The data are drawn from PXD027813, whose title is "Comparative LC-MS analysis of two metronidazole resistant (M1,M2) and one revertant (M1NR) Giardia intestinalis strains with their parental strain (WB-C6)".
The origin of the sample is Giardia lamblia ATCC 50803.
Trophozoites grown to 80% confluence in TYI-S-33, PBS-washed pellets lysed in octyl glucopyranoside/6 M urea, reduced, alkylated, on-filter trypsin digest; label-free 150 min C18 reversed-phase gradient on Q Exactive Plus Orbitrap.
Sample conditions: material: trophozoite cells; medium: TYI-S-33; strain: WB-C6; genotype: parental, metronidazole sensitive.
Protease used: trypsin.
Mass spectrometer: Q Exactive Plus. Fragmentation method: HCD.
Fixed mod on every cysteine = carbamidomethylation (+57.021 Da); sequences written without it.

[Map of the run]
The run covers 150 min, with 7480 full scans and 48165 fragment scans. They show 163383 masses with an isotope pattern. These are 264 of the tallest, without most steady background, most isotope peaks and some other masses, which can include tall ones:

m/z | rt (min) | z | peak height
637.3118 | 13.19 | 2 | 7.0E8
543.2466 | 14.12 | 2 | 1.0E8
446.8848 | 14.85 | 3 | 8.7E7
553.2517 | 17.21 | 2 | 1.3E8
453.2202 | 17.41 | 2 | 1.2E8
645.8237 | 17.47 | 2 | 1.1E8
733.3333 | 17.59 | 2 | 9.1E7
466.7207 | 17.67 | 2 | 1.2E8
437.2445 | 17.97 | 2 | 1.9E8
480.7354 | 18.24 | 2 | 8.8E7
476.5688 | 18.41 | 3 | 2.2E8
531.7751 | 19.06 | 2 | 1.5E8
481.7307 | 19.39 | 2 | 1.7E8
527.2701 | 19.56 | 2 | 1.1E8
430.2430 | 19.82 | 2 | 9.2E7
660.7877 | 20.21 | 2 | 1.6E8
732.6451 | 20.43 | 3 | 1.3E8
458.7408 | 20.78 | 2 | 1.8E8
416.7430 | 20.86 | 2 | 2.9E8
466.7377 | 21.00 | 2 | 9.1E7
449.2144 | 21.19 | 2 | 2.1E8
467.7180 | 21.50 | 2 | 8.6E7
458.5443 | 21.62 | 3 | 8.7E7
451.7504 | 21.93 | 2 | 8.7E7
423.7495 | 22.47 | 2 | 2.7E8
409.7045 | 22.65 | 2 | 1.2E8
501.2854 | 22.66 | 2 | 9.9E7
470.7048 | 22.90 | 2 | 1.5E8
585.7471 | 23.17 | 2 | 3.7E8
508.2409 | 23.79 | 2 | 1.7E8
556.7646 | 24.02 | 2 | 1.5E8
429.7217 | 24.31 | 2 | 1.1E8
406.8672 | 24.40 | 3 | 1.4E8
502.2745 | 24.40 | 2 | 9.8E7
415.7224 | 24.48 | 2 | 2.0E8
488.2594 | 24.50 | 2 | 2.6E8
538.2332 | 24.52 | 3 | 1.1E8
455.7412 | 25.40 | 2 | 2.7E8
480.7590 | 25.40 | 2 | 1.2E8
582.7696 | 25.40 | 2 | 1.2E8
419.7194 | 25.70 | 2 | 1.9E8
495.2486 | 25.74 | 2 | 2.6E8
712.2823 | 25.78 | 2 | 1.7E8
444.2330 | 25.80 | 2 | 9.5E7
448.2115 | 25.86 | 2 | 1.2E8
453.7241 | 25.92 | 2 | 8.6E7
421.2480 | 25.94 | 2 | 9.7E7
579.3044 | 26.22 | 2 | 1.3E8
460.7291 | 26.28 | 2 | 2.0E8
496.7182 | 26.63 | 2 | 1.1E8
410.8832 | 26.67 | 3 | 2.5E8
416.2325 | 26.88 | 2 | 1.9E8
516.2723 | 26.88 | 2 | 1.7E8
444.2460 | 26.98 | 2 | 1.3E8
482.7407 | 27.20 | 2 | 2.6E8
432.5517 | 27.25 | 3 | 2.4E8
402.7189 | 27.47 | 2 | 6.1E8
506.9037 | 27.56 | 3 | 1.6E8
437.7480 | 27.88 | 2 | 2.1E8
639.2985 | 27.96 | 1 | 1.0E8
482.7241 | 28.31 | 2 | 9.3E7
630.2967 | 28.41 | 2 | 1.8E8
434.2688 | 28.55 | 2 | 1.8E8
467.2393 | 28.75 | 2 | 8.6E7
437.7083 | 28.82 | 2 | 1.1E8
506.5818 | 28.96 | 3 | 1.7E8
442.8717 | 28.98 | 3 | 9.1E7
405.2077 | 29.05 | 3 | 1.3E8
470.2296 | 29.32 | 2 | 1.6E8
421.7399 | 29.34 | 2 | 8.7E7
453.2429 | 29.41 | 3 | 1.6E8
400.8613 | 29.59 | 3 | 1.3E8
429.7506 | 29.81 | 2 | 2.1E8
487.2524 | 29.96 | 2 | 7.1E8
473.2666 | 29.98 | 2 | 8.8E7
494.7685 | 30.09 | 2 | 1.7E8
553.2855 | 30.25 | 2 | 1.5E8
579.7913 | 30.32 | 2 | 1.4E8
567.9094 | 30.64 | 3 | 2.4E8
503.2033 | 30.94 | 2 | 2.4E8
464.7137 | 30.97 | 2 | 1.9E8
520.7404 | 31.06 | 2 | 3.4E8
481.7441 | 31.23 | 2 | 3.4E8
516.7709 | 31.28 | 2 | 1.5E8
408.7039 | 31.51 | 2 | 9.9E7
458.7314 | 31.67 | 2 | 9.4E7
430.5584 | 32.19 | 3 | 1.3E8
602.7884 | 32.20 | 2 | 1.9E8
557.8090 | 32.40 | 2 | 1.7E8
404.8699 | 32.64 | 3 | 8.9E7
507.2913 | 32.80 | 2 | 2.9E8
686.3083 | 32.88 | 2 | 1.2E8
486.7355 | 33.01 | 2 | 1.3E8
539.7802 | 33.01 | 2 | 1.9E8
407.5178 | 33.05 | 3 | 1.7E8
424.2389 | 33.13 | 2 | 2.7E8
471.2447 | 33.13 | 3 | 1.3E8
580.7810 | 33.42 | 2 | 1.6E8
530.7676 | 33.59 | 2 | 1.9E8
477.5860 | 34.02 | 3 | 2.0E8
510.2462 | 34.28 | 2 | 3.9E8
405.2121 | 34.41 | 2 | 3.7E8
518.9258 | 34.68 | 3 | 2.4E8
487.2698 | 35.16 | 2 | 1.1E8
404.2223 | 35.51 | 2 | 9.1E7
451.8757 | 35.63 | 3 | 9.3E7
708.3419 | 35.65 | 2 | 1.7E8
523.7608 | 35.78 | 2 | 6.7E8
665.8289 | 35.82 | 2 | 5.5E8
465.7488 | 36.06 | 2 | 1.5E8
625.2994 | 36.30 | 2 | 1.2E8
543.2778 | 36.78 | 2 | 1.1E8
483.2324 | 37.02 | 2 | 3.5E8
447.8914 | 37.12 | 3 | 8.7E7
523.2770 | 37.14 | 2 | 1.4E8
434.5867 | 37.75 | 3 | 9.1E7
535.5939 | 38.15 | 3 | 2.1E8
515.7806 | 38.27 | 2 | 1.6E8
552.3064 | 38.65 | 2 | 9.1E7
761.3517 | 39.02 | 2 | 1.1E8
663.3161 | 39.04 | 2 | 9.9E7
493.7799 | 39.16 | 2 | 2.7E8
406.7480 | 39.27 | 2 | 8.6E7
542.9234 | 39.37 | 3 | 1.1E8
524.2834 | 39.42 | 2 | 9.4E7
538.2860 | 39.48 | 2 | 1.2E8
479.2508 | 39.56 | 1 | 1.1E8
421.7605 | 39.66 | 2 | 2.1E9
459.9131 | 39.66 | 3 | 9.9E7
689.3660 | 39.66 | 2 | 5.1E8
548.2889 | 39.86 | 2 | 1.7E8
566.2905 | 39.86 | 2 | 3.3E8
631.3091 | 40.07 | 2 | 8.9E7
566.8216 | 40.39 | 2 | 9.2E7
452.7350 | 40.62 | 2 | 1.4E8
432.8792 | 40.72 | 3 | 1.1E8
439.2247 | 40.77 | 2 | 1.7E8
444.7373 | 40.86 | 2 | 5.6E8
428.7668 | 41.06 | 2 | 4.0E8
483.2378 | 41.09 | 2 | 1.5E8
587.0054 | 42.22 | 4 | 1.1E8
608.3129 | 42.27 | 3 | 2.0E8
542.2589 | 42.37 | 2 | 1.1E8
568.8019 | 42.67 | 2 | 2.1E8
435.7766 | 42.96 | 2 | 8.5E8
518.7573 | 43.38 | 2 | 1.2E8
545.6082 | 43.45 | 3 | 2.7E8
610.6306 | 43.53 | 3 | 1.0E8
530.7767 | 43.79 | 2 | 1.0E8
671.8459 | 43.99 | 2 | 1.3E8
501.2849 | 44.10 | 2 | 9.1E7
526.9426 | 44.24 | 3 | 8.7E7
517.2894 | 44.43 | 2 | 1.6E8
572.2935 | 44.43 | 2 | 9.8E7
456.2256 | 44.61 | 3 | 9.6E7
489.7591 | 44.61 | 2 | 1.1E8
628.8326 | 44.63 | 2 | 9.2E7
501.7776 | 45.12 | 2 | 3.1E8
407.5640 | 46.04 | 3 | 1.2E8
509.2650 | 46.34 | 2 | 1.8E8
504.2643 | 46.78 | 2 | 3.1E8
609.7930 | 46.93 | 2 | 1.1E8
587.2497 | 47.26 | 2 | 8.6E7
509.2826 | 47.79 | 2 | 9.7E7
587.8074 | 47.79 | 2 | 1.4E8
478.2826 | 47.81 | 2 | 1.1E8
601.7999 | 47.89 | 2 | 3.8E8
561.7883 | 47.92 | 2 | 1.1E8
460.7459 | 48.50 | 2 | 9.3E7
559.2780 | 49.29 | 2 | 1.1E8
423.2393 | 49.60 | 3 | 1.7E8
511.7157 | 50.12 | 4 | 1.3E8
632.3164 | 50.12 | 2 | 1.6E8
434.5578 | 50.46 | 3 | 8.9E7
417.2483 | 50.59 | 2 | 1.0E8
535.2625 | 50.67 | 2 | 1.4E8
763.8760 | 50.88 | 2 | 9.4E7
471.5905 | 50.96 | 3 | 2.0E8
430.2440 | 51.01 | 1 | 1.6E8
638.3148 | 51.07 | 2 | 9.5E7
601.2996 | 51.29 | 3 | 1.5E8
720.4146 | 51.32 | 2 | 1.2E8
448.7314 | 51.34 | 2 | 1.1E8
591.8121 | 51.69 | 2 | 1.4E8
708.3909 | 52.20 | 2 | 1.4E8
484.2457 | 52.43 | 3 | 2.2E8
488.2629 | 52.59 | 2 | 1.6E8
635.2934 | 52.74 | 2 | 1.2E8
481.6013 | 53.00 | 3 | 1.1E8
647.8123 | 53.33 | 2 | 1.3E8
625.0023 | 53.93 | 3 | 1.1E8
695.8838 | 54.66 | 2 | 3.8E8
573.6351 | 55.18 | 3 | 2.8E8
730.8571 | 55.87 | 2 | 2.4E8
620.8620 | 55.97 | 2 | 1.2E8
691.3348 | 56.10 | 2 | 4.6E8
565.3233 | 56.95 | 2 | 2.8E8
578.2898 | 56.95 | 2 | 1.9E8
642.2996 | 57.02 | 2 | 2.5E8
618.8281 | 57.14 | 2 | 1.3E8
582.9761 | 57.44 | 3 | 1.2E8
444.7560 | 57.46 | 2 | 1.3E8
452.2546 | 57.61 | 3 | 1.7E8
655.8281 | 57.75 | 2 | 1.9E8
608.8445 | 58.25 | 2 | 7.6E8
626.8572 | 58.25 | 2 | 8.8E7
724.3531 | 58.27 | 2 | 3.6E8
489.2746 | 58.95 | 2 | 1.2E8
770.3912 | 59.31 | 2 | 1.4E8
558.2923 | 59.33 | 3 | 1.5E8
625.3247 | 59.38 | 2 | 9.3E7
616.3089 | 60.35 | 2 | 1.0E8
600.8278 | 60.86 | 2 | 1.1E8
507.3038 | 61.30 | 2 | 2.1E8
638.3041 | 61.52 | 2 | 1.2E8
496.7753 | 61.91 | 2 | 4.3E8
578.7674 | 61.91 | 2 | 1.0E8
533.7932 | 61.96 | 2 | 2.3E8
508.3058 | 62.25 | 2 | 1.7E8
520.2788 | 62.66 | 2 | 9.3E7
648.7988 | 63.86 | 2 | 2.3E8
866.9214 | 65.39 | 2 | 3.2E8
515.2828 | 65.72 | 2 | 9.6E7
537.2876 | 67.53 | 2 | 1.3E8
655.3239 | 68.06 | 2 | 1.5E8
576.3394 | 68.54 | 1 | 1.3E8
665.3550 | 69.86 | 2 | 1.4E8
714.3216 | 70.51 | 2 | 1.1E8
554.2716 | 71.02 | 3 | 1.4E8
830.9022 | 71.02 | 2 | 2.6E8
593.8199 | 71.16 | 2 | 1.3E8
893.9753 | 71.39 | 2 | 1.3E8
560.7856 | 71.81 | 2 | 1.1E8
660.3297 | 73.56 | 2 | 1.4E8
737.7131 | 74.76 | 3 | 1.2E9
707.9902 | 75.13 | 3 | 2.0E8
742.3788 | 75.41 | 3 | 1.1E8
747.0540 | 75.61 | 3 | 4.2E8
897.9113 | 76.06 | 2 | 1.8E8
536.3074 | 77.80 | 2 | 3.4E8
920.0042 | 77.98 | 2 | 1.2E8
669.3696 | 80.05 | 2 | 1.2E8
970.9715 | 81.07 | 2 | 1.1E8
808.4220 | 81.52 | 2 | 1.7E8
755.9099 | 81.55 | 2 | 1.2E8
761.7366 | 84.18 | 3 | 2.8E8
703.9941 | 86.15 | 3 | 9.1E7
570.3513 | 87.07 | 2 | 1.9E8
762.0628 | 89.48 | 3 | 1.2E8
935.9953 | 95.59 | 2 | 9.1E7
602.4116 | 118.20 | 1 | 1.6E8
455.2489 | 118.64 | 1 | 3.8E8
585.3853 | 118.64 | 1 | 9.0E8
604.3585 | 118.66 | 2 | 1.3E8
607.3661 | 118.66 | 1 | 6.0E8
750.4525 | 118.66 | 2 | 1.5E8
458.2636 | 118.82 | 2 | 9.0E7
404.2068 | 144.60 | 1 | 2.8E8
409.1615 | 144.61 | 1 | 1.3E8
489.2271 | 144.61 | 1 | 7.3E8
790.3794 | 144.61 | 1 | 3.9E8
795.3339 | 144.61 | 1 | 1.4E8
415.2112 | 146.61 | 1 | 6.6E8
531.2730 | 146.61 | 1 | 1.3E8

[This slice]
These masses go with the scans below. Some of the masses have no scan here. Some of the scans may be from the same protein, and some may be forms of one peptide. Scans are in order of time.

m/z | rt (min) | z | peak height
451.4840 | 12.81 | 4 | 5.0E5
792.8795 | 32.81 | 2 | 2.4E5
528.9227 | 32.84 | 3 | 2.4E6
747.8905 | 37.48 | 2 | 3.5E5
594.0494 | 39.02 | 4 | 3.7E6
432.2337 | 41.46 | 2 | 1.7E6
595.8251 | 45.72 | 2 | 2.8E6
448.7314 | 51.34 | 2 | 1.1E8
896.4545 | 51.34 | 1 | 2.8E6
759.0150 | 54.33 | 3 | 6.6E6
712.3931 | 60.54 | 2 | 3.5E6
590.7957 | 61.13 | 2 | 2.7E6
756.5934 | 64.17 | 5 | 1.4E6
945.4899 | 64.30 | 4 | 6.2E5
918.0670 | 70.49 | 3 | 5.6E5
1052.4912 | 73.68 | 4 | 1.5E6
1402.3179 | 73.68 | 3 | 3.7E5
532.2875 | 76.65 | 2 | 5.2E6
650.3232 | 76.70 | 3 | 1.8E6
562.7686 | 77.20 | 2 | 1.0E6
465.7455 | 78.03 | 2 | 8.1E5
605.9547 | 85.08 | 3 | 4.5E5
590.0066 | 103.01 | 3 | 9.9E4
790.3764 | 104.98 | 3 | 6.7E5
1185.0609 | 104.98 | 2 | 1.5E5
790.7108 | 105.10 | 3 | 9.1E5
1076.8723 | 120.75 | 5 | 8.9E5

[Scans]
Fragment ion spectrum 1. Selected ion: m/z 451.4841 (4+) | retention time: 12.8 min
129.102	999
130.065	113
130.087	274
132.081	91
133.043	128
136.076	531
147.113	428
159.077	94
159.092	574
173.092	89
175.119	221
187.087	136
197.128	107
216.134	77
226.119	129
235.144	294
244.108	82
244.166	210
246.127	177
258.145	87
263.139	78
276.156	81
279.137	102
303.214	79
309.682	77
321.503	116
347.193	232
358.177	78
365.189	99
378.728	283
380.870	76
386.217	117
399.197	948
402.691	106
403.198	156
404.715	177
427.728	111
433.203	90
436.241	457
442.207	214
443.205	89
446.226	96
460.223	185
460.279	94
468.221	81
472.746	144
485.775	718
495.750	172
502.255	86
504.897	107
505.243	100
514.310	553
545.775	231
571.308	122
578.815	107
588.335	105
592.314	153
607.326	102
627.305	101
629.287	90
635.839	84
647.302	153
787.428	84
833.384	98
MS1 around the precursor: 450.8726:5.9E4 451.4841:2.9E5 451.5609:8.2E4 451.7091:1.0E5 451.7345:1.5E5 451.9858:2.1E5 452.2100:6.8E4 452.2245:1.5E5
Fragment annotation: {"147.113": "y1 +K", "303.214": "y2 +R", "514.310": "y4 +PN", "378.728": "y6^2 +NK", "436.241": "y7^2 +D", "485.775": "y8^2 +V", "578.815": "y9^2 +W", "386.217": "y9^3", "607.326": "y10^2 +G", "635.839": "y11^2 +G", "216.134": "b2 +SK", "173.092": "b3^2 +E", "446.226": "b4 +T", "647.302": "b7 +SGG", "833.384": "b8 +W", "129.102": "y1-H2O", "130.087": "y1-NH3", "427.728": "y7-NH3^2", "629.287": "b7-H2O", "159.092": "imm W"}
Top hit: SKETSGGWVDNKPNRK (99%)
Protein: Uncharacterized protein (GL50803_00137753, A8BYT7)

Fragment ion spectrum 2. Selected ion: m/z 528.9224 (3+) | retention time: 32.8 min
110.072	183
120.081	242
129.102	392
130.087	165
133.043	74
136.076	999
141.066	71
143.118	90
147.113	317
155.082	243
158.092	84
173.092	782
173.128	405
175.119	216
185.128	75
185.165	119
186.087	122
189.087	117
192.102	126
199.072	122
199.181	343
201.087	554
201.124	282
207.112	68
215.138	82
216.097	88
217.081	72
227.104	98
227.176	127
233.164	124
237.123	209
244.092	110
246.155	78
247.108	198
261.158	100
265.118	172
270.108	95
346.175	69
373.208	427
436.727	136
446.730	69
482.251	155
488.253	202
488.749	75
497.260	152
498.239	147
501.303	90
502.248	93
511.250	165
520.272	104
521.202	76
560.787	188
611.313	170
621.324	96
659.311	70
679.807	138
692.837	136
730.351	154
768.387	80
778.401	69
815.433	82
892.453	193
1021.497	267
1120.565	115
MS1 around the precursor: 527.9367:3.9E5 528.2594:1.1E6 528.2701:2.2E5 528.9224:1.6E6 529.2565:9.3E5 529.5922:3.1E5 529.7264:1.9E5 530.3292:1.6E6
Fragment annotation: {"147.113": "y1 +K", "373.208": "y3 +PE", "501.303": "y4 +K", "892.453": "y7 +NNY", "446.730": "y7^2", "1021.497": "y8 +E", "511.250": "y8^2", "1120.565": "y9 +V", "560.787": "y9^2", "611.313": "y10^2 +T", "692.837": "y11^2 +Y", "201.087": "b2 +AE", "129.102": "y1-H2O", "130.087": "y1-NH3", "502.248": "y8-H2O^2", "173.092": "a2", "173.128": "int TV-CO", "201.124": "int TV", "216.097": "int EN-CO", "227.104": "int PE", "237.123": "int YT-CO", "244.092": "int EN", "247.108": "int YT-H2O", "265.118": "int YT", "521.202": "int ENNY", "136.076": "imm Y"}
Top hit: AEYTVENNYKPEK (99%)
Protein: Uncharacterized protein (GL50803_00137753, A8BYT7)

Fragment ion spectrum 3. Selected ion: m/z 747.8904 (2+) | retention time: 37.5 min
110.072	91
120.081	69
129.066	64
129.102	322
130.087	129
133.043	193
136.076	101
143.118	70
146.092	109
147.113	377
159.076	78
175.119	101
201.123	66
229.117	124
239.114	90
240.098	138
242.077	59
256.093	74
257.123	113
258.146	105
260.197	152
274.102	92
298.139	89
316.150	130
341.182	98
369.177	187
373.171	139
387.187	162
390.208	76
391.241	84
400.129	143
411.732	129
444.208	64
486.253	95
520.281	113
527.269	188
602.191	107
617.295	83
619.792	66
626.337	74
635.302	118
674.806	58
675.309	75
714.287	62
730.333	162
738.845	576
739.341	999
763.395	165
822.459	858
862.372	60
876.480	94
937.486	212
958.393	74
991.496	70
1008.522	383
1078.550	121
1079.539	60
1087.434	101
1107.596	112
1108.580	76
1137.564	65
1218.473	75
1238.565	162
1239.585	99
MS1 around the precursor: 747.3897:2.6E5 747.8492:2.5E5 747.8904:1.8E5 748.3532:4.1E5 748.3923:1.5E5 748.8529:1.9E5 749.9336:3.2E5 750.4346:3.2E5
Fragment annotation: {"175.119": "y1 +R", "390.208": "y3 +NT", "527.269": "y4 +H", "626.337": "y5 +V", "822.459": "y7 +PV", "411.732": "y7^2", "937.486": "y8 +D", "1008.522": "y9 +A", "1107.596": "y10 +V", "229.117": "b2 +LD", "316.150": "b3 +S", "387.187": "b4 +A", "486.253": "b5 +V", "991.496": "y9-NH3", "298.139": "b3-H2O", "369.177": "b4-H2O", "201.123": "a2", "256.093": "int DSA-H2O", "258.146": "int SAV", "274.102": "int DSA", "373.171": "int DSAV", "110.072": "imm H"}
Top hit: LDSAVADPVVHNTR with an M+1 precursor (99%)
Protein: Uncharacterized protein (GL50803_00137753, A8BYT7)

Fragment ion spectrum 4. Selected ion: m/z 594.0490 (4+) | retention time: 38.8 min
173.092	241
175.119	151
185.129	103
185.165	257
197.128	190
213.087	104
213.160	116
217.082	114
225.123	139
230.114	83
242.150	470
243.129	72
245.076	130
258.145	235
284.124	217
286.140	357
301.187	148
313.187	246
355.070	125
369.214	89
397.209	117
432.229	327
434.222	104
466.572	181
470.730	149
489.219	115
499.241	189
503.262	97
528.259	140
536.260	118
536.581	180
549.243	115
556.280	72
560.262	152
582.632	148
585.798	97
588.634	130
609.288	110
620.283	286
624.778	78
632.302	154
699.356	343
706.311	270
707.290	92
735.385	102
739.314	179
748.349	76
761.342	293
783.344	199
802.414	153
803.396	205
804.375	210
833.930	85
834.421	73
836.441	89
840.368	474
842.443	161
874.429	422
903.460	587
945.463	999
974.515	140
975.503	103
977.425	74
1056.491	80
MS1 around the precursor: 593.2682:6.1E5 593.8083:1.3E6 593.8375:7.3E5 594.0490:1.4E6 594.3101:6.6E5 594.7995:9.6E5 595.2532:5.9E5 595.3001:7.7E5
Fragment annotation: {"301.187": "y3 +PGK", "842.443": "y8", "434.222": "y12^3", "699.356": "y13^2 +P", "466.572": "y13^3", "833.930": "y16^2 +PAT", "556.280": "y16^3", "588.634": "y17^3 +P", "284.124": "b3 +GPE", "397.209": "b4 +L", "609.288": "b6 +PD", "803.396": "b8 +PP", "874.429": "b9 +A", "369.214": "a4"}
Top hit: GPELPDPPATPSENKPSDNKPGK with an M+1 precursor (90%)
Protein: Uncharacterized protein (GL50803_00137753, A8BYT7)

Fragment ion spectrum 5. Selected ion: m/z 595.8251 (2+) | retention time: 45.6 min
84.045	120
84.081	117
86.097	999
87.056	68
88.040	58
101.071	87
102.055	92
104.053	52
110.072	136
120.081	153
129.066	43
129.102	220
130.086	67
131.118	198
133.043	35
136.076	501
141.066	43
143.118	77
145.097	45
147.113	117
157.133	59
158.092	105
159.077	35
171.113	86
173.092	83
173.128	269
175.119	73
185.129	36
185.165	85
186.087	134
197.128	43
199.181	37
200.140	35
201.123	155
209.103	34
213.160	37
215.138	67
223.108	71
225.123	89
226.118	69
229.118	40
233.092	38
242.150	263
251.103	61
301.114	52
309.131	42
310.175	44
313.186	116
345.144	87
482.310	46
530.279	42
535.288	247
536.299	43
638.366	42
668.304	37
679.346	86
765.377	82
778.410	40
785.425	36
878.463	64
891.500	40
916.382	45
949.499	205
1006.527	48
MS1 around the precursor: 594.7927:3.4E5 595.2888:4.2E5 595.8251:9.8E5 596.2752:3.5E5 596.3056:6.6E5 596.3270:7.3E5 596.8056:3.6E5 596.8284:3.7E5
Fragment annotation: {"147.113": "y1 +K", "310.175": "y2 +Y", "535.288": "y4 +PQ", "765.377": "y6 +TE", "878.463": "y7 +L", "949.499": "y8 +A", "242.150": "b2 +LQ", "313.186": "b3 +A", "129.102": "y1-H2O", "130.086": "y1-NH3", "530.279": "y9-H2O^2", "225.123": "b2-NH3", "157.133": "int AL-CO", "185.129": "int AL", "197.128": "int LT-H2O", "215.138": "int LT", "226.118": "int PQ", "84.045": "imm E-H2O", "84.081": "imm K-NH3", "86.097": "imm L/I", "101.071": "imm Q", "102.055": "imm E", "136.076": "imm Y"}
Top hit: LQALTEPQYK (99%)
Protein: Uncharacterized protein (GL50803_00137753, A8BYT7)

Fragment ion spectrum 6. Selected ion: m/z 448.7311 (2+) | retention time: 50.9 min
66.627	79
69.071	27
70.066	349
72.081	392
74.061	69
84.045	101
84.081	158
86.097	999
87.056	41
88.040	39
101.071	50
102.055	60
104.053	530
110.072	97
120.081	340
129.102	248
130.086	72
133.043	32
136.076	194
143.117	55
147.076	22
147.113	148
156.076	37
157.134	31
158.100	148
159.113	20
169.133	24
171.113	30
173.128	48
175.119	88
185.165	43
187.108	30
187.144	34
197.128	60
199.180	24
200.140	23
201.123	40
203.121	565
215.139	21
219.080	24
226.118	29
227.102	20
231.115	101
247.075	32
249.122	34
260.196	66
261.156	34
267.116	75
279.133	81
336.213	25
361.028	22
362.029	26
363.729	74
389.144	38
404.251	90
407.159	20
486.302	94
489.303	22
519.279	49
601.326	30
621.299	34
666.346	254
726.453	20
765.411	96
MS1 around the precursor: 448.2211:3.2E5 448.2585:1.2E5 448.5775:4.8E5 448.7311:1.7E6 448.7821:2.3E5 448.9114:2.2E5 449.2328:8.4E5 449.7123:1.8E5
Fragment annotation: {"147.113": "y1 +K", "260.196": "y2 +I", "404.251": "y4 +GS", "519.279": "y5 +D", "666.346": "y6 +F", "765.411": "y7 +V", "231.115": "b2 +MV", "129.102": "y1-H2O", "130.086": "y1-NH3", "203.121": "a2", "173.128": "int SI-CO", "201.123": "int SI", "407.159": "int FDGS", "72.081": "imm V", "84.081": "imm K-NH3", "86.097": "imm L/I", "88.040": "imm D", "104.053": "imm M", "120.081": "imm F"}
Top hit: MVFDGSIK (99%)
Protein: Uncharacterized protein (GL50803_00137753, A8BYT7)

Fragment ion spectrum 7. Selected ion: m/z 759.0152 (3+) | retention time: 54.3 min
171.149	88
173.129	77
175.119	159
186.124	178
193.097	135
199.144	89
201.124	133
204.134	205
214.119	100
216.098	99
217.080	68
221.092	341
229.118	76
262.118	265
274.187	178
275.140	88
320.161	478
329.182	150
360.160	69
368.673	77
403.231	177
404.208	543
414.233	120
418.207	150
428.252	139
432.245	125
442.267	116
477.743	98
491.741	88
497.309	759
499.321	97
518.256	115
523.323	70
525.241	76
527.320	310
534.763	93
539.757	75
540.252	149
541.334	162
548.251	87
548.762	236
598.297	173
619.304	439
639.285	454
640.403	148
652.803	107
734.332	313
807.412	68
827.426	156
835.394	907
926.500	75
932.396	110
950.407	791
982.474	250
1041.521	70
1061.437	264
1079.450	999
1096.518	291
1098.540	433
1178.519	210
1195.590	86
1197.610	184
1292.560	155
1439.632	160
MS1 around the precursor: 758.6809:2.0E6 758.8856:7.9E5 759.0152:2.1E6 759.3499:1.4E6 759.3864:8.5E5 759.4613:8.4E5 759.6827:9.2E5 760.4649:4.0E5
Fragment annotation: {"175.119": "y1 +R", "274.187": "y2 +V", "403.231": "y3 +E", "518.256": "y4 +D", "619.304": "y5 +T", "734.332": "y6 +D", "950.407": "y8 +DT", "1079.450": "y9 +E", "1178.519": "y10 +V", "1292.560": "y11 +N", "525.241": "b5", "639.285": "b6 +N", "368.673": "b7^2 +P", "418.207": "b8^2 +V", "982.474": "b9 +F", "491.741": "b9^2", "1096.518": "b10 +N", "548.762": "b10^2", "1195.590": "b11 +V", "598.297": "b11^2", "932.396": "y8-H2O", "1061.437": "y9-H2O", "360.160": "b7-NH3^2", "539.757": "b10-H2O^2", "540.252": "b10-NH3^2", "186.124": "int NV-CO", "201.124": "int VE-CO", "214.119": "int NV", "217.080": "int DT", "229.118": "int VE", "262.118": "int FN"}
Top hit: TGQTHNPVFNVEDTDTDEVR with an M+1 precursor (99%)
Protein: Uncharacterized protein (GL50803_00137753, A8BYT7)

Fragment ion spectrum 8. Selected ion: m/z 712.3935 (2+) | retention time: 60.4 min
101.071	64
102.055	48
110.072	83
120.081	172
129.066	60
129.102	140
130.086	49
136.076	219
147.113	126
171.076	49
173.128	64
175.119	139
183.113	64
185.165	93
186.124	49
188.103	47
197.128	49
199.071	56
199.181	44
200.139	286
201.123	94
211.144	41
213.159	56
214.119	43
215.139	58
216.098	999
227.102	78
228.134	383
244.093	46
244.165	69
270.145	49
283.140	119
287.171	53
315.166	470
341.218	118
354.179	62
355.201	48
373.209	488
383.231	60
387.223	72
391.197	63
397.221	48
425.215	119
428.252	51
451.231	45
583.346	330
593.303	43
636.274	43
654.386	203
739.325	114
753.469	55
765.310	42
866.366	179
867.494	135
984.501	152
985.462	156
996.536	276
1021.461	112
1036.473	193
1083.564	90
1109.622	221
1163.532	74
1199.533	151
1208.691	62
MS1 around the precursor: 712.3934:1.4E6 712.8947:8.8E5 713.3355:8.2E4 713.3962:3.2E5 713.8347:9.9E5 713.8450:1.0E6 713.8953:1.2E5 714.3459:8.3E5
Fragment annotation: {"147.113": "y1 +K", "373.209": "y3 +PE", "583.346": "y5 +PL", "654.386": "y6 +A", "867.494": "y8 +NV", "996.536": "y9 +E", "1109.622": "y10 +I", "1208.691": "y11 +V", "216.098": "b2 +TN", "315.166": "b3 +V", "428.252": "b4 +I", "129.102": "y1-H2O", "130.086": "y1-NH3", "355.201": "y3-H2O", "199.071": "b2-NH3", "188.103": "a2", "287.171": "a3", "185.165": "int VI-CO", "186.124": "int NV-CO", "211.144": "int PL", "213.159": "int VI", "214.119": "int NV", "227.102": "int PE", "244.093": "int EN", "102.055": "imm E"}
Top hit: TNVIENVAPLPEK (99%)
Protein: Uncharacterized protein (GL50803_00137753, A8BYT7)

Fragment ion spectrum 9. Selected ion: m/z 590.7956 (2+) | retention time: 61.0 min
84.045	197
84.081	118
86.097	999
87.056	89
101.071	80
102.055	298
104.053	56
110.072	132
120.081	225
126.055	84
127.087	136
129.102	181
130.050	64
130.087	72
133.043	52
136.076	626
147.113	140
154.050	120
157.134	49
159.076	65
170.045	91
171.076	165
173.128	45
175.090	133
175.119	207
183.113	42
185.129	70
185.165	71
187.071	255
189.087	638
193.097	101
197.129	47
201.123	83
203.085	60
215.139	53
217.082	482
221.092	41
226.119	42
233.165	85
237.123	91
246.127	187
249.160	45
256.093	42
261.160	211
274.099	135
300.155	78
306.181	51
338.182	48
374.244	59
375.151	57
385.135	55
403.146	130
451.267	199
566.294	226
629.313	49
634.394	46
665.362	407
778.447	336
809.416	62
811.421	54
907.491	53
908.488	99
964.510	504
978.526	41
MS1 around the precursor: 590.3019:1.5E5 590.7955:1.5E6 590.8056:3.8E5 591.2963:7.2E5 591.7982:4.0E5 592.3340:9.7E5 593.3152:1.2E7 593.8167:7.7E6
Fragment annotation: {"175.119": "y1 +R", "338.182": "y2 +Y", "451.267": "y3 +L", "566.294": "y4 +D", "665.362": "y5 +V", "778.447": "y6 +I", "907.491": "y7 +E", "964.510": "y8 +G", "217.082": "b2 +SE", "403.146": "b4 +GE", "256.093": "b3-H2O", "385.135": "b4-H2O", "189.087": "a2", "375.151": "a4", "159.076": "int EG-CO", "187.071": "int EG", "300.155": "int GEI", "84.045": "imm E-H2O", "86.097": "imm L/I", "102.055": "imm E", "136.076": "imm Y"}
Top hit: SEGEIVDLYR (99%)
Protein: Uncharacterized protein (GL50803_00137753, A8BYT7)

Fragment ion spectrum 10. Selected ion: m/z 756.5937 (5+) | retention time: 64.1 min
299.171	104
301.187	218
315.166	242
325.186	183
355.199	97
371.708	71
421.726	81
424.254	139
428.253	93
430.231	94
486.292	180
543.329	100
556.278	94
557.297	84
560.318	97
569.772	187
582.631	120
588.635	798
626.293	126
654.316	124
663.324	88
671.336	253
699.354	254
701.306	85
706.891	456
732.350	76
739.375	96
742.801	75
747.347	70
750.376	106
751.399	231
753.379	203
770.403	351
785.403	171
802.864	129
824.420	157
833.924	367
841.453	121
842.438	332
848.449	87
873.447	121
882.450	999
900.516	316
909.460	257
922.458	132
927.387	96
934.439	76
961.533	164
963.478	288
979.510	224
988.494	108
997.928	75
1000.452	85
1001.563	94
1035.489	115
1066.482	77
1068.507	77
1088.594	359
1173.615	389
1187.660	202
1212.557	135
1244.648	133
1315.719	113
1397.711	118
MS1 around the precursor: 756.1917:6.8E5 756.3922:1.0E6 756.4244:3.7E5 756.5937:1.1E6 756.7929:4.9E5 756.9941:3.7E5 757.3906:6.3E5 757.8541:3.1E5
Fragment annotation: {"301.187": "y3 +PGK", "543.329": "y5 +NK", "842.438": "y8 +PSD", "421.726": "y8^2", "1397.711": "y13", "699.354": "y13^2", "785.403": "y15^2 +AT", "833.924": "y16^2 +P", "556.278": "y16^3", "882.450": "y17^2 +P", "588.635": "y17^3", "988.494": "y19^2 +PD", "909.460": "y26^3", "979.510": "y28^3 +PL", "315.166": "b3 +TNV", "428.253": "b4 +I", "557.297": "b5 +E", "671.336": "b6 +N", "770.403": "b7 +V", "841.453": "b8 +A", "873.447": "y17-H2O^2", "654.316": "b6-NH3", "753.379": "b7-NH3", "824.420": "b8-NH3", "355.199": "int PEK"}
Top hit: TNVIENVAPLPEKGPELPDPPATPSENKPSDNKPGK with an M+2 precursor (90%)
Protein: Uncharacterized protein (GL50803_00137753, A8BYT7)

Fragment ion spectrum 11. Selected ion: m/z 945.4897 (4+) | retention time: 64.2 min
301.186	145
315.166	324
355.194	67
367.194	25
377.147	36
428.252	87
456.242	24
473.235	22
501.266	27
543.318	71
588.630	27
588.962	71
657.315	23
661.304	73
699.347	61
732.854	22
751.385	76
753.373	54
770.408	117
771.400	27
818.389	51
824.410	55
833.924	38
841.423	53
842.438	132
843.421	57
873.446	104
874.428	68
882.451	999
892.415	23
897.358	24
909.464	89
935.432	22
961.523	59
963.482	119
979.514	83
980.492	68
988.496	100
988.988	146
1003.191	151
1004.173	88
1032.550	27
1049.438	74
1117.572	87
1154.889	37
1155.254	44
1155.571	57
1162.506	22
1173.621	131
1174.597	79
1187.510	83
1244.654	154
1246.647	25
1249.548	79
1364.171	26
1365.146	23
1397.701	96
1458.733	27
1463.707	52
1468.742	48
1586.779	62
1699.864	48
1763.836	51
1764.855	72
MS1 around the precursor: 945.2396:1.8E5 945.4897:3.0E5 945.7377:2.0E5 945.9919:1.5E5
Fragment annotation: {"301.186": "y3 +PGK", "543.318": "y5 +NK", "842.438": "y8 +PSD", "1397.701": "y13", "699.347": "y13^2", "833.924": "y16^2 +PAT", "882.451": "y17^2 +P", "588.630": "y17^3", "988.496": "y19^2 +PD", "909.464": "y26^3", "1468.742": "y28^2 +PL", "979.514": "y28^3", "1003.191": "y29^3 +A", "315.166": "b3 +TNV", "428.252": "b4 +I", "770.408": "b7 +ENV", "873.446": "y17-H2O^2", "753.373": "b7-NH3", "824.410": "b8-NH3", "456.242": "int NVIE", "588.962": "y17^3 13C"}
Top hit: TNVIENVAPLPEKGPELPDPPATPSENKPSDNKPGK with an M+2 precursor (90%)
Protein: Uncharacterized protein (GL50803_00137753, A8BYT7)

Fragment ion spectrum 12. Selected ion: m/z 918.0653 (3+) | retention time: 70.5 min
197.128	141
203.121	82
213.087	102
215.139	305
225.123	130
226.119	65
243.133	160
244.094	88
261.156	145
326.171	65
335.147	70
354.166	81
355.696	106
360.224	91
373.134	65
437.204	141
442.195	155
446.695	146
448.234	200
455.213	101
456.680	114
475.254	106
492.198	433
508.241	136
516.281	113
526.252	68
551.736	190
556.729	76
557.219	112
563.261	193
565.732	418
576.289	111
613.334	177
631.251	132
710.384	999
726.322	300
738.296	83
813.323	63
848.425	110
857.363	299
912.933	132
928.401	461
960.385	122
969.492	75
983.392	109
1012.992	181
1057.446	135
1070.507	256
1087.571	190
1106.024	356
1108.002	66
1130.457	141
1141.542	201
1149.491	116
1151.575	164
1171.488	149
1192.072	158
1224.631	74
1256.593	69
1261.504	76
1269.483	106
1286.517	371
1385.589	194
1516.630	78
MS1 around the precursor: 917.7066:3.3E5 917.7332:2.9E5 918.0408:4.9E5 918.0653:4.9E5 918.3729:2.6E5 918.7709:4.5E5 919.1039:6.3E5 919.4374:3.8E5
Fragment annotation: {"516.281": "y5", "613.334": "y6 +P", "710.384": "y7 +P", "355.696": "y7^2", "1151.575": "y11", "576.289": "y11^2", "1286.517": "b11"}
Top hit: SDCTWSFTTEAAQDPTQDPPPGSQK with an M+1 precursor (60%) / another sequence or form (40%)
Protein: Uncharacterized protein (GL50803_00137753, A8BYT7), if the peptide is right

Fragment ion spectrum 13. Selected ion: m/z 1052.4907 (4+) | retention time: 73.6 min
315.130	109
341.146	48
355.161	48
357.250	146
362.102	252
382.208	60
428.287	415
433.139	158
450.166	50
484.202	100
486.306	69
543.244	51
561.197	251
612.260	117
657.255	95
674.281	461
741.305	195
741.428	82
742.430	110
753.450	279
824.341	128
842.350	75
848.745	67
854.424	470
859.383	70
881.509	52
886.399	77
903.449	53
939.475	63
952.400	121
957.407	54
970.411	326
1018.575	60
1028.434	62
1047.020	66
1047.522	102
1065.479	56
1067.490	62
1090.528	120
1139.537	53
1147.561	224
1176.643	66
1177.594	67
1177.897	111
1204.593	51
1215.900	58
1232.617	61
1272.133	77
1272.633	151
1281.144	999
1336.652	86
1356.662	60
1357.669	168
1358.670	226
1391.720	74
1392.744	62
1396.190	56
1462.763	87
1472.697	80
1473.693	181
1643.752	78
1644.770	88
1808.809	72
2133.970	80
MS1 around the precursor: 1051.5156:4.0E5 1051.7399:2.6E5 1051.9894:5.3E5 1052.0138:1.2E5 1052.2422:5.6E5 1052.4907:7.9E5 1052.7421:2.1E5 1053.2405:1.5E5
Fragment annotation: {"357.250": "y3 +PLK", "428.287": "y4 +A", "753.450": "y7 +PID", "881.509": "y8 +Q", "1018.575": "y9 +H", "1176.643": "y11 +SA", "1391.720": "y13 +SQ", "1462.763": "y14 +A", "939.475": "y18^2", "1047.020": "y20^2 +SQ", "1090.528": "y21^2 +S", "1147.561": "y22^2 +N", "1232.617": "y24^2 +GI", "1281.144": "y25^2 +P", "854.424": "y25^3", "362.102": "b3 +DMD", "433.139": "b4 +A", "561.197": "b5 +Q", "674.281": "b6 +L", "957.407": "b9 +PDA", "1028.434": "b10 +A", "1272.133": "y25-H2O^2", "1336.652": "y26-NH3^2", "657.255": "b6-NH3", "315.130": "int DAQ", "355.161": "int PDAA", "382.208": "int PGIN", "484.202": "int PDAAE", "612.260": "int PDAAEQ", "1047.522": "y20^2 13C", "1272.633": "y25-H2O^2 13C"}
Top hit: DMDAQLPDAAEQETQPGINSSQSDNVASQSAHQPIDAPLK with an M+3 precursor (95%)
Protein: Uncharacterized protein (GL50803_00137753, A8BYT7)

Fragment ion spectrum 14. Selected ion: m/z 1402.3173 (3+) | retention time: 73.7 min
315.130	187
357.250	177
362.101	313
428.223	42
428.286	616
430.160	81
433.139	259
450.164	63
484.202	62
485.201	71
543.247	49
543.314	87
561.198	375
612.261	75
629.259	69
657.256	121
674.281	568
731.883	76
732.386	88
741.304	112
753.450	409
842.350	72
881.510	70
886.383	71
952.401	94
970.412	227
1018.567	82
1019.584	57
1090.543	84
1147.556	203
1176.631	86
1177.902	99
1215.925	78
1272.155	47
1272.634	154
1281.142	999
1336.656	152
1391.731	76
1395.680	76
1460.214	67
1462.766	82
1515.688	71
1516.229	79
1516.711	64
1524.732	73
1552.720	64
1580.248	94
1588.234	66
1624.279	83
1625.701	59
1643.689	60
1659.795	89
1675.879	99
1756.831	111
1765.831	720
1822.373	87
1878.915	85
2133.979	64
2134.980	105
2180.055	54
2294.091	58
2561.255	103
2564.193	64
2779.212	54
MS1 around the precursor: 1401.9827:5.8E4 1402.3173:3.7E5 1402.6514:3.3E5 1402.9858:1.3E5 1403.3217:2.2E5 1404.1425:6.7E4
Fragment annotation: {"357.250": "y3 +PLK", "428.286": "y4 +A", "543.314": "y5 +D", "753.450": "y7 +PI", "881.510": "y8 +Q", "1018.567": "y9 +H", "1176.631": "y11 +SA", "1391.731": "y13 +SQ", "1462.766": "y14 +A", "731.883": "y14^2", "1675.879": "y16 +NV", "2180.055": "y21", "1090.543": "y21^2", "2294.091": "y22 +N", "1147.556": "y22^2", "2561.255": "y25 +PGI", "1281.142": "y25^2", "1395.680": "y27^2 +TQ", "1460.214": "y28^2 +E", "1624.279": "y31^2 +AEQ", "1659.795": "y32^2 +A", "1765.831": "y34^2 +PD", "1822.373": "y35^2 +L", "362.101": "b3 +DMD", "433.139": "b4 +A", "561.198": "b5 +Q", "674.281": "b6 +L", "1643.689": "b15", "1336.656": "y26-NH3^2", "1580.248": "y30-NH3^2", "1756.831": "y34-H2O^2", "657.256": "b6-NH3", "315.130": "int DAQ", "484.202": "int PDAAE", "612.261": "int PDAAEQ", "732.386": "y14^2 13C"}
Top hit: DMDAQLPDAAEQETQPGINSSQSDNVASQSAHQPIDAPLK with an M+1 precursor (99%)
Protein: Uncharacterized protein (GL50803_00137753, A8BYT7)

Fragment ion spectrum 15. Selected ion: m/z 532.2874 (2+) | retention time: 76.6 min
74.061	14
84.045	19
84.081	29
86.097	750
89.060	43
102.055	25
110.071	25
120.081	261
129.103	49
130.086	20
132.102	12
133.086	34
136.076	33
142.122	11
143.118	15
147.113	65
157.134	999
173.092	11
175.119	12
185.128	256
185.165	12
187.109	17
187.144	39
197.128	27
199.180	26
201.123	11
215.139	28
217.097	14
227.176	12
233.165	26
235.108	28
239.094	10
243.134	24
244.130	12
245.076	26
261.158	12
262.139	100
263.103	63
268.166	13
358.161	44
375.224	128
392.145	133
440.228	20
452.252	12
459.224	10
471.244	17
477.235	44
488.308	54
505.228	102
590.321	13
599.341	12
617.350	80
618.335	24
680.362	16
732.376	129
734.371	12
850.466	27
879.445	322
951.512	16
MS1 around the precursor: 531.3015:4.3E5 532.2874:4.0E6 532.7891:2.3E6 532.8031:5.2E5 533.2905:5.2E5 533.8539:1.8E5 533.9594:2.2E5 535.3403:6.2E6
Fragment annotation: {"147.113": "y1 +K", "262.139": "y2 +D", "375.224": "y3 +I", "488.308": "y4 +I", "617.350": "y5 +E", "732.376": "y6 +D", "879.445": "y7 +F", "440.228": "y7^2", "185.128": "b2 +AI", "129.103": "y1-H2O", "130.086": "y1-NH3", "244.130": "y2-H2O", "599.341": "y5-H2O", "157.134": "a2", "199.180": "int II-CO", "215.139": "int EI-CO", "227.176": "int II", "233.165": "int IF-CO", "235.108": "int FD-CO", "243.134": "int EI", "245.076": "int DE", "261.158": "int IF", "263.103": "int FD", "358.161": "int DEI", "392.145": "int FDE", "471.244": "int DEII", "505.228": "int IFDE", "84.045": "imm E-H2O", "84.081": "imm K-NH3", "86.097": "imm L/I", "102.055": "imm E", "120.081": "imm F"}
Top hit: AIFDEIIDK (99%)
Protein: Uncharacterized protein (GL50803_00137753, A8BYT7)

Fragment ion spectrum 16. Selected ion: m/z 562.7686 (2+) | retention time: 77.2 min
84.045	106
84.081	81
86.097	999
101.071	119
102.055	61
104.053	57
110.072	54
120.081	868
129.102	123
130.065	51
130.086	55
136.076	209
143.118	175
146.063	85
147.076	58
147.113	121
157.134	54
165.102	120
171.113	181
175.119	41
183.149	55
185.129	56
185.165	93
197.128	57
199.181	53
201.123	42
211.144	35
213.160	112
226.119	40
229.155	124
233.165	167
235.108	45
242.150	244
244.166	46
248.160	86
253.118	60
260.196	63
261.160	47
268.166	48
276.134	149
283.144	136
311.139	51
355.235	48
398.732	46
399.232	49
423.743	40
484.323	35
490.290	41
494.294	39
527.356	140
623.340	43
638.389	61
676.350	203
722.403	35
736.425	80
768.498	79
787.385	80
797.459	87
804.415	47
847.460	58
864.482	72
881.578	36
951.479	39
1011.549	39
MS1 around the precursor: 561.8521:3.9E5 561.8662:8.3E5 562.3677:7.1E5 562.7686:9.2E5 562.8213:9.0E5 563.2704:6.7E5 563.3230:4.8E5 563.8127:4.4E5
Fragment annotation: {"147.113": "y1 +K", "248.160": "y2 +T", "490.290": "y4 +LE", "676.350": "y6 +GE", "804.415": "y7 +Q", "951.479": "y8 +F", "129.102": "y1-H2O", "130.086": "y1-NH3", "787.385": "y7-NH3", "146.063": "a1", "84.045": "imm E-H2O", "84.081": "imm K-NH3", "86.097": "imm L/I", "101.071": "imm Q", "102.055": "imm E", "104.053": "imm M", "120.081": "imm F"}
Top hit: [Acetyl]-MFQGELETK (99%)
Protein: Uncharacterized protein (GL50803_00137753, A8BYT7)
Further peaks fit a co-eluting peptide: GLALLQPAVLK, charge 2, m/z 561.87; its peaks: b2 171.113, b3 242.150, y2 260.196, b4 355.235, y5 527.356, y7 768.498, y8 881.578

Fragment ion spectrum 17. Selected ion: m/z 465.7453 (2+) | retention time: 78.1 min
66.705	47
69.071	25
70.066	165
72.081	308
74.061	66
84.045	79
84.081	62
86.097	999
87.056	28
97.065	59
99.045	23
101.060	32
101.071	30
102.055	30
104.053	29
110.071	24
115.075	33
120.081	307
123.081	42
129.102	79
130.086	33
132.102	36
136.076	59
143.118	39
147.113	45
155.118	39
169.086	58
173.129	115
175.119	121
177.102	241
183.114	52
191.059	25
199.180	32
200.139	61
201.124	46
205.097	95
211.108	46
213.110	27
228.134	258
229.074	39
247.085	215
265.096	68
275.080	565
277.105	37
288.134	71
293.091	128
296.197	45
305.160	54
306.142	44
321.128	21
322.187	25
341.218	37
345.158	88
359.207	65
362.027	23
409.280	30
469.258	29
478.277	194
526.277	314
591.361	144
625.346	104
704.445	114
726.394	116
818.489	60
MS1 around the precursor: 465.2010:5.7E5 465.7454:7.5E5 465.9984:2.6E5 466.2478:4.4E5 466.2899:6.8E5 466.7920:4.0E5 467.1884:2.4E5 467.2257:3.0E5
Fragment annotation: {"175.119": "y1 +R", "322.187": "y2 +F", "469.258": "y3 +F", "526.277": "y4 +G", "625.346": "y5 +V", "726.394": "y6 +T", "205.097": "b2 +GF", "306.142": "b3 +T", "305.160": "y2-NH3", "288.134": "b3-H2O", "177.102": "a2", "72.081": "imm V", "74.061": "imm T", "120.081": "imm F"}
Top hit: GFTVGFFR (99%)
Protein: Uncharacterized protein (GL50803_00137753, A8BYT7)

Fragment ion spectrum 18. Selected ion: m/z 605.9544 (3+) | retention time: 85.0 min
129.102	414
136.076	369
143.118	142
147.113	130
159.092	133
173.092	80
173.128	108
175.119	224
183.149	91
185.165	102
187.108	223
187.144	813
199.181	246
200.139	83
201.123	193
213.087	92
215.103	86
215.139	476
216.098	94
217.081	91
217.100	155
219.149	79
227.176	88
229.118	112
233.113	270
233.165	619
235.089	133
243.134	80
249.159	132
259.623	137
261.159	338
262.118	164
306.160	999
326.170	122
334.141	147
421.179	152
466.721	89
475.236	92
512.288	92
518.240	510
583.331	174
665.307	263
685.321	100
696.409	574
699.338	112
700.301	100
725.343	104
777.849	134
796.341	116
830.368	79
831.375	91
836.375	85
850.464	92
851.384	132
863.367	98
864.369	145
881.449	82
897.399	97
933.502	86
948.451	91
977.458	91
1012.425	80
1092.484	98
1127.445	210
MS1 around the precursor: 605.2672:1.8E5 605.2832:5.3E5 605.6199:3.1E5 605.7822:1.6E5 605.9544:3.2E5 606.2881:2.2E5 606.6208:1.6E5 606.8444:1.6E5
Fragment annotation: {"175.119": "y1 +R", "306.160": "y2 +M", "518.240": "y4 +PD", "259.623": "y4^2", "665.307": "y5 +F", "796.341": "y6 +M", "897.399": "y7 +T", "1012.425": "y8 +D", "1127.445": "y9 +D", "777.849": "y13^2", "851.384": "y14^2 +F", "261.159": "b2 +IF", "233.165": "a2", "334.141": "int FAD"}
Top hit: IFADLKDDTMFPDMR with an M+1 precursor (99%)
Protein: Uncharacterized protein (GL50803_00137753, A8BYT7)

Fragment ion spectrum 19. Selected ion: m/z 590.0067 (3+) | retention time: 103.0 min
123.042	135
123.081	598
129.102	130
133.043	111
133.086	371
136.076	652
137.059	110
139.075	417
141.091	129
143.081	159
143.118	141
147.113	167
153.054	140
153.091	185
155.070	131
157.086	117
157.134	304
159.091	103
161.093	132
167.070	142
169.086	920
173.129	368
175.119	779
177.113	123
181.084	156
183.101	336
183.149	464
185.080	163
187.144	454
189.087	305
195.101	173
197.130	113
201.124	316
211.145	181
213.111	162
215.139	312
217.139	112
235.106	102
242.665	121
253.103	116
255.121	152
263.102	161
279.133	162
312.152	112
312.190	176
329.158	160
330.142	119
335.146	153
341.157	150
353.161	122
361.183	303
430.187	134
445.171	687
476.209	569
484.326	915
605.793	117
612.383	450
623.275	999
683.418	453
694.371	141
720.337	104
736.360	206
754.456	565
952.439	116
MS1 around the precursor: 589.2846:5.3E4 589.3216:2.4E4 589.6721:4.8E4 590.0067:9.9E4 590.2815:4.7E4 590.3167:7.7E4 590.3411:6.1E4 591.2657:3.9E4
Fragment annotation: {"175.119": "y1 +R", "484.326": "y4 +PVL", "242.665": "y4^2", "612.383": "y5 +Q", "683.418": "y6 +A", "754.456": "y7 +A", "189.087": "b2 +TS", "161.093": "a2", "312.190": "int PLT"}
Top hit: TSPLTLAESLAAQPVLR with an M+1 precursor (90%)
Protein: Uncharacterized protein (GL50803_00137753, A8BYT7)

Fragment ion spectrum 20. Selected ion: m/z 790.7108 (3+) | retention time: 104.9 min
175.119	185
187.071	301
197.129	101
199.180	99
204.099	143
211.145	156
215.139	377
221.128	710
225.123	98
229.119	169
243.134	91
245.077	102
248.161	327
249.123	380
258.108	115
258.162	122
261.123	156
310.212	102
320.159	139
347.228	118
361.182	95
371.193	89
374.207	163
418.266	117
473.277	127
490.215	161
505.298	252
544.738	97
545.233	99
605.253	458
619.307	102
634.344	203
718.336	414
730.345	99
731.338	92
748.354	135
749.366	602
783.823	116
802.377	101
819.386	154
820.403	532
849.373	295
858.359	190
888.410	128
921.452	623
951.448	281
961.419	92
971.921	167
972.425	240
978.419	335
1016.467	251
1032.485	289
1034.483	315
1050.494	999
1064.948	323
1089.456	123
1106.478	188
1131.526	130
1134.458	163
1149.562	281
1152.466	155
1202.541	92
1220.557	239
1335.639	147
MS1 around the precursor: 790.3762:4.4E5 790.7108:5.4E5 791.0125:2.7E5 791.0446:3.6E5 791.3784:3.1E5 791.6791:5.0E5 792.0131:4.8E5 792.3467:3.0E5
Fragment annotation: {"248.161": "y2 +TK", "347.228": "y3 +V", "418.266": "y4 +A", "505.298": "y5 +S", "634.344": "y6 +E", "749.366": "y7 +D", "820.403": "y8 +A", "921.452": "y9 +T", "1050.494": "y10 +E", "1149.562": "y11 +V", "1335.639": "y12 +W", "249.123": "b2 +TF", "320.159": "b3 +A", "619.307": "b6 +GLE", "748.354": "b7 +E", "819.386": "b8 +A", "1034.483": "b10 +SQ", "1220.557": "b11 +W", "1032.485": "y10-H2O", "802.377": "y15-H2O^2", "730.345": "b7-H2O", "888.410": "b9-H2O", "1016.467": "b10-H2O", "1202.541": "b11-H2O", "221.128": "a2", "187.071": "int AD", "215.139": "int LE-CO", "225.123": "int LE-H2O", "229.119": "int VE", "243.134": "int LE", "245.077": "int DE", "371.193": "int AGLE"}
Top hit: TFAGLEEASQWVETADESAVTK with an M+1 precursor (99%)
Protein: Uncharacterized protein (GL50803_00137753, A8BYT7)

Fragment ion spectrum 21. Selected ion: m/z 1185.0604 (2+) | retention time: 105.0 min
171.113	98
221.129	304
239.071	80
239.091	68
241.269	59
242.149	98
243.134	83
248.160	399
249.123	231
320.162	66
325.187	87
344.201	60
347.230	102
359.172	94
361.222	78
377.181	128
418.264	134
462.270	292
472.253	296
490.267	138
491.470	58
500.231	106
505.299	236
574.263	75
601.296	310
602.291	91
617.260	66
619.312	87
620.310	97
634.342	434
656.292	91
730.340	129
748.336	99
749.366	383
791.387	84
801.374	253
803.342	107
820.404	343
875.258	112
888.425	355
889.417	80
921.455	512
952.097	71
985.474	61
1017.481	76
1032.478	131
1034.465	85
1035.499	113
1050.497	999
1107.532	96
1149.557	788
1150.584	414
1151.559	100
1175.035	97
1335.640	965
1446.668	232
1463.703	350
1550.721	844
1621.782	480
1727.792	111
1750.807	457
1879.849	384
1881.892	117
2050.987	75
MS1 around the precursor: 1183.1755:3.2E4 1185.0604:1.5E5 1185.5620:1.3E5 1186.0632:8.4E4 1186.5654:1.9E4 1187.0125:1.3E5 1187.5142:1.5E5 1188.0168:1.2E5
Fragment annotation: {"248.160": "y2 +TK", "347.230": "y3 +V", "418.264": "y4 +A", "505.299": "y5 +S", "634.342": "y6 +E", "749.366": "y7 +D", "820.404": "y8 +A", "921.455": "y9 +T", "1050.497": "y10 +E", "1149.557": "y11 +V", "1335.640": "y12 +W", "1463.703": "y13 +Q", "1550.721": "y14 +S", "1621.782": "y15 +A", "1750.807": "y16 +E", "1879.849": "y17 +E", "249.123": "b2 +TF", "320.162": "b3 +A", "377.181": "b4 +G", "490.267": "b5 +L", "619.312": "b6 +E", "1034.465": "b10", "1032.478": "y10-H2O", "1446.668": "y13-NH3", "359.172": "b4-H2O", "472.253": "b5-H2O", "601.296": "b6-H2O", "730.340": "b7-H2O", "801.374": "b8-H2O", "888.425": "b9-H2O", "221.129": "a2", "462.270": "a5", "171.113": "int GL", "242.149": "int AGL", "243.134": "int LE"}
Top hit: TFAGLEEASQWVETADESAVTK (99%)
Protein: Uncharacterized protein (GL50803_00137753, A8BYT7)

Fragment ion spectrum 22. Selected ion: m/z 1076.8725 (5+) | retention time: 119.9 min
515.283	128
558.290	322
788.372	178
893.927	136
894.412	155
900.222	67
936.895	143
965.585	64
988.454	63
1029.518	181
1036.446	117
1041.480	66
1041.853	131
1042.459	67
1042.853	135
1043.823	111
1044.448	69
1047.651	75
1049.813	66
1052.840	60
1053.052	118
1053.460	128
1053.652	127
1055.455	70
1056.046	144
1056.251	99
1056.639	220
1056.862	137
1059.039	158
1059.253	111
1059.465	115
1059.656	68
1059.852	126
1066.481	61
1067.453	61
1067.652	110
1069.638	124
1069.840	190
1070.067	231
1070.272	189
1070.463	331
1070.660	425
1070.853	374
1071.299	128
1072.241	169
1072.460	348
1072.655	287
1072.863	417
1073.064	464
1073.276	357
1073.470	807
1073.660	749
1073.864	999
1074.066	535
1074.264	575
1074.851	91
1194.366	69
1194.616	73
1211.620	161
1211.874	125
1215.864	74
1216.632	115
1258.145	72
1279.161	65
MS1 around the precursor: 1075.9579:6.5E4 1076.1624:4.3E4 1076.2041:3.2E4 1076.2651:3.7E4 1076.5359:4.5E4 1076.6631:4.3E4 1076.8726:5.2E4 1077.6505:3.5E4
Fragment annotation: nothing assigned
Top hit: no peptide assigned

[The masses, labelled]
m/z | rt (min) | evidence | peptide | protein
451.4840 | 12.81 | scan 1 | SKETSGGWVDNKPNRK | Uncharacterized protein (A8BYT7)
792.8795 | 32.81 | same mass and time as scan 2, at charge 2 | AEYTVENNYKPEK | Uncharacterized protein (A8BYT7)
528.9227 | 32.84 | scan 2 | AEYTVENNYKPEK | Uncharacterized protein (A8BYT7)
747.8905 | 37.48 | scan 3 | LDSAVADPVVHNTR with an M+1 precursor | Uncharacterized protein (A8BYT7)
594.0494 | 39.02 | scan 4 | GPELPDPPATPSENKPSDNKPGK with an M+1 precursor | Uncharacterized protein (A8BYT7)
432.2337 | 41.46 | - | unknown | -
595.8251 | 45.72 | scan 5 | LQALTEPQYK | Uncharacterized protein (A8BYT7)
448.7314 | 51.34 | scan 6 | MVFDGSIK | Uncharacterized protein (A8BYT7)
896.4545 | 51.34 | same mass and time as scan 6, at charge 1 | MVFDGSIK | Uncharacterized protein (A8BYT7)
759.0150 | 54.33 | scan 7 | TGQTHNPVFNVEDTDTDEVR with an M+1 precursor | Uncharacterized protein (A8BYT7)
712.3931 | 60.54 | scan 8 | TNVIENVAPLPEK | Uncharacterized protein (A8BYT7)
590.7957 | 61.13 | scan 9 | SEGEIVDLYR | Uncharacterized protein (A8BYT7)
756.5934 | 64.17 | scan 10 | TNVIENVAPLPEKGPELPDPPATPSENKPSDNKPGK with an M+2 precursor | Uncharacterized protein (A8BYT7)
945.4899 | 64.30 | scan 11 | TNVIENVAPLPEKGPELPDPPATPSENKPSDNKPGK with an M+2 precursor | Uncharacterized protein (A8BYT7)
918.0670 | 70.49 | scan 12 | SDCTWSFTTEAAQDPTQDPPPGSQK with an M+1 precursor (uncertain) | Uncharacterized protein (A8BYT7), if the peptide is right
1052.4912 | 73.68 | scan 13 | DMDAQLPDAAEQETQPGINSSQSDNVASQSAHQPIDAPLK with an M+3 precursor | Uncharacterized protein (A8BYT7)
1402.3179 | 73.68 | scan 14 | DMDAQLPDAAEQETQPGINSSQSDNVASQSAHQPIDAPLK with an M+1 precursor | Uncharacterized protein (A8BYT7)
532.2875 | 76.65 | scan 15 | AIFDEIIDK | Uncharacterized protein (A8BYT7)
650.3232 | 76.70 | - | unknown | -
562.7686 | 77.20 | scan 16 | [Acetyl]-MFQGELETK | Uncharacterized protein (A8BYT7)
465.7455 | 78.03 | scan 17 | GFTVGFFR | Uncharacterized protein (A8BYT7)
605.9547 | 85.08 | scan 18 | IFADLKDDTMFPDMR with an M+1 precursor | Uncharacterized protein (A8BYT7)
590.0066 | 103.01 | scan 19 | TSPLTLAESLAAQPVLR with an M+1 precursor | Uncharacterized protein (A8BYT7)
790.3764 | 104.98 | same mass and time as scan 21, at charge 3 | TFAGLEEASQWVETADESAVTK | Uncharacterized protein (A8BYT7)
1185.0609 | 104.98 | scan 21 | TFAGLEEASQWVETADESAVTK | Uncharacterized protein (A8BYT7)
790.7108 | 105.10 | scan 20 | TFAGLEEASQWVETADESAVTK with an M+1 precursor | Uncharacterized protein (A8BYT7)
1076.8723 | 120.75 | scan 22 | unknown | -

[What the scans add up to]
- Scans 1, 2, 3, 4, 5, 6, 7, 8, 9, 10, 11, 13, 14, 15, 16, 17, 18, 19, 20 and 21: 17 peptides of Uncharacterized protein (GL50803_00137753, A8BYT7). These scans cover residues 1-9, 169-244, 249-264, 416-429, 524-532, 585-599, 620-627, 641-660, 794-803, 951-958, 972-981, 1084-1096, 1274-1290 and 1346-1367 of its 1453 residues. Scan 12 may belong here too.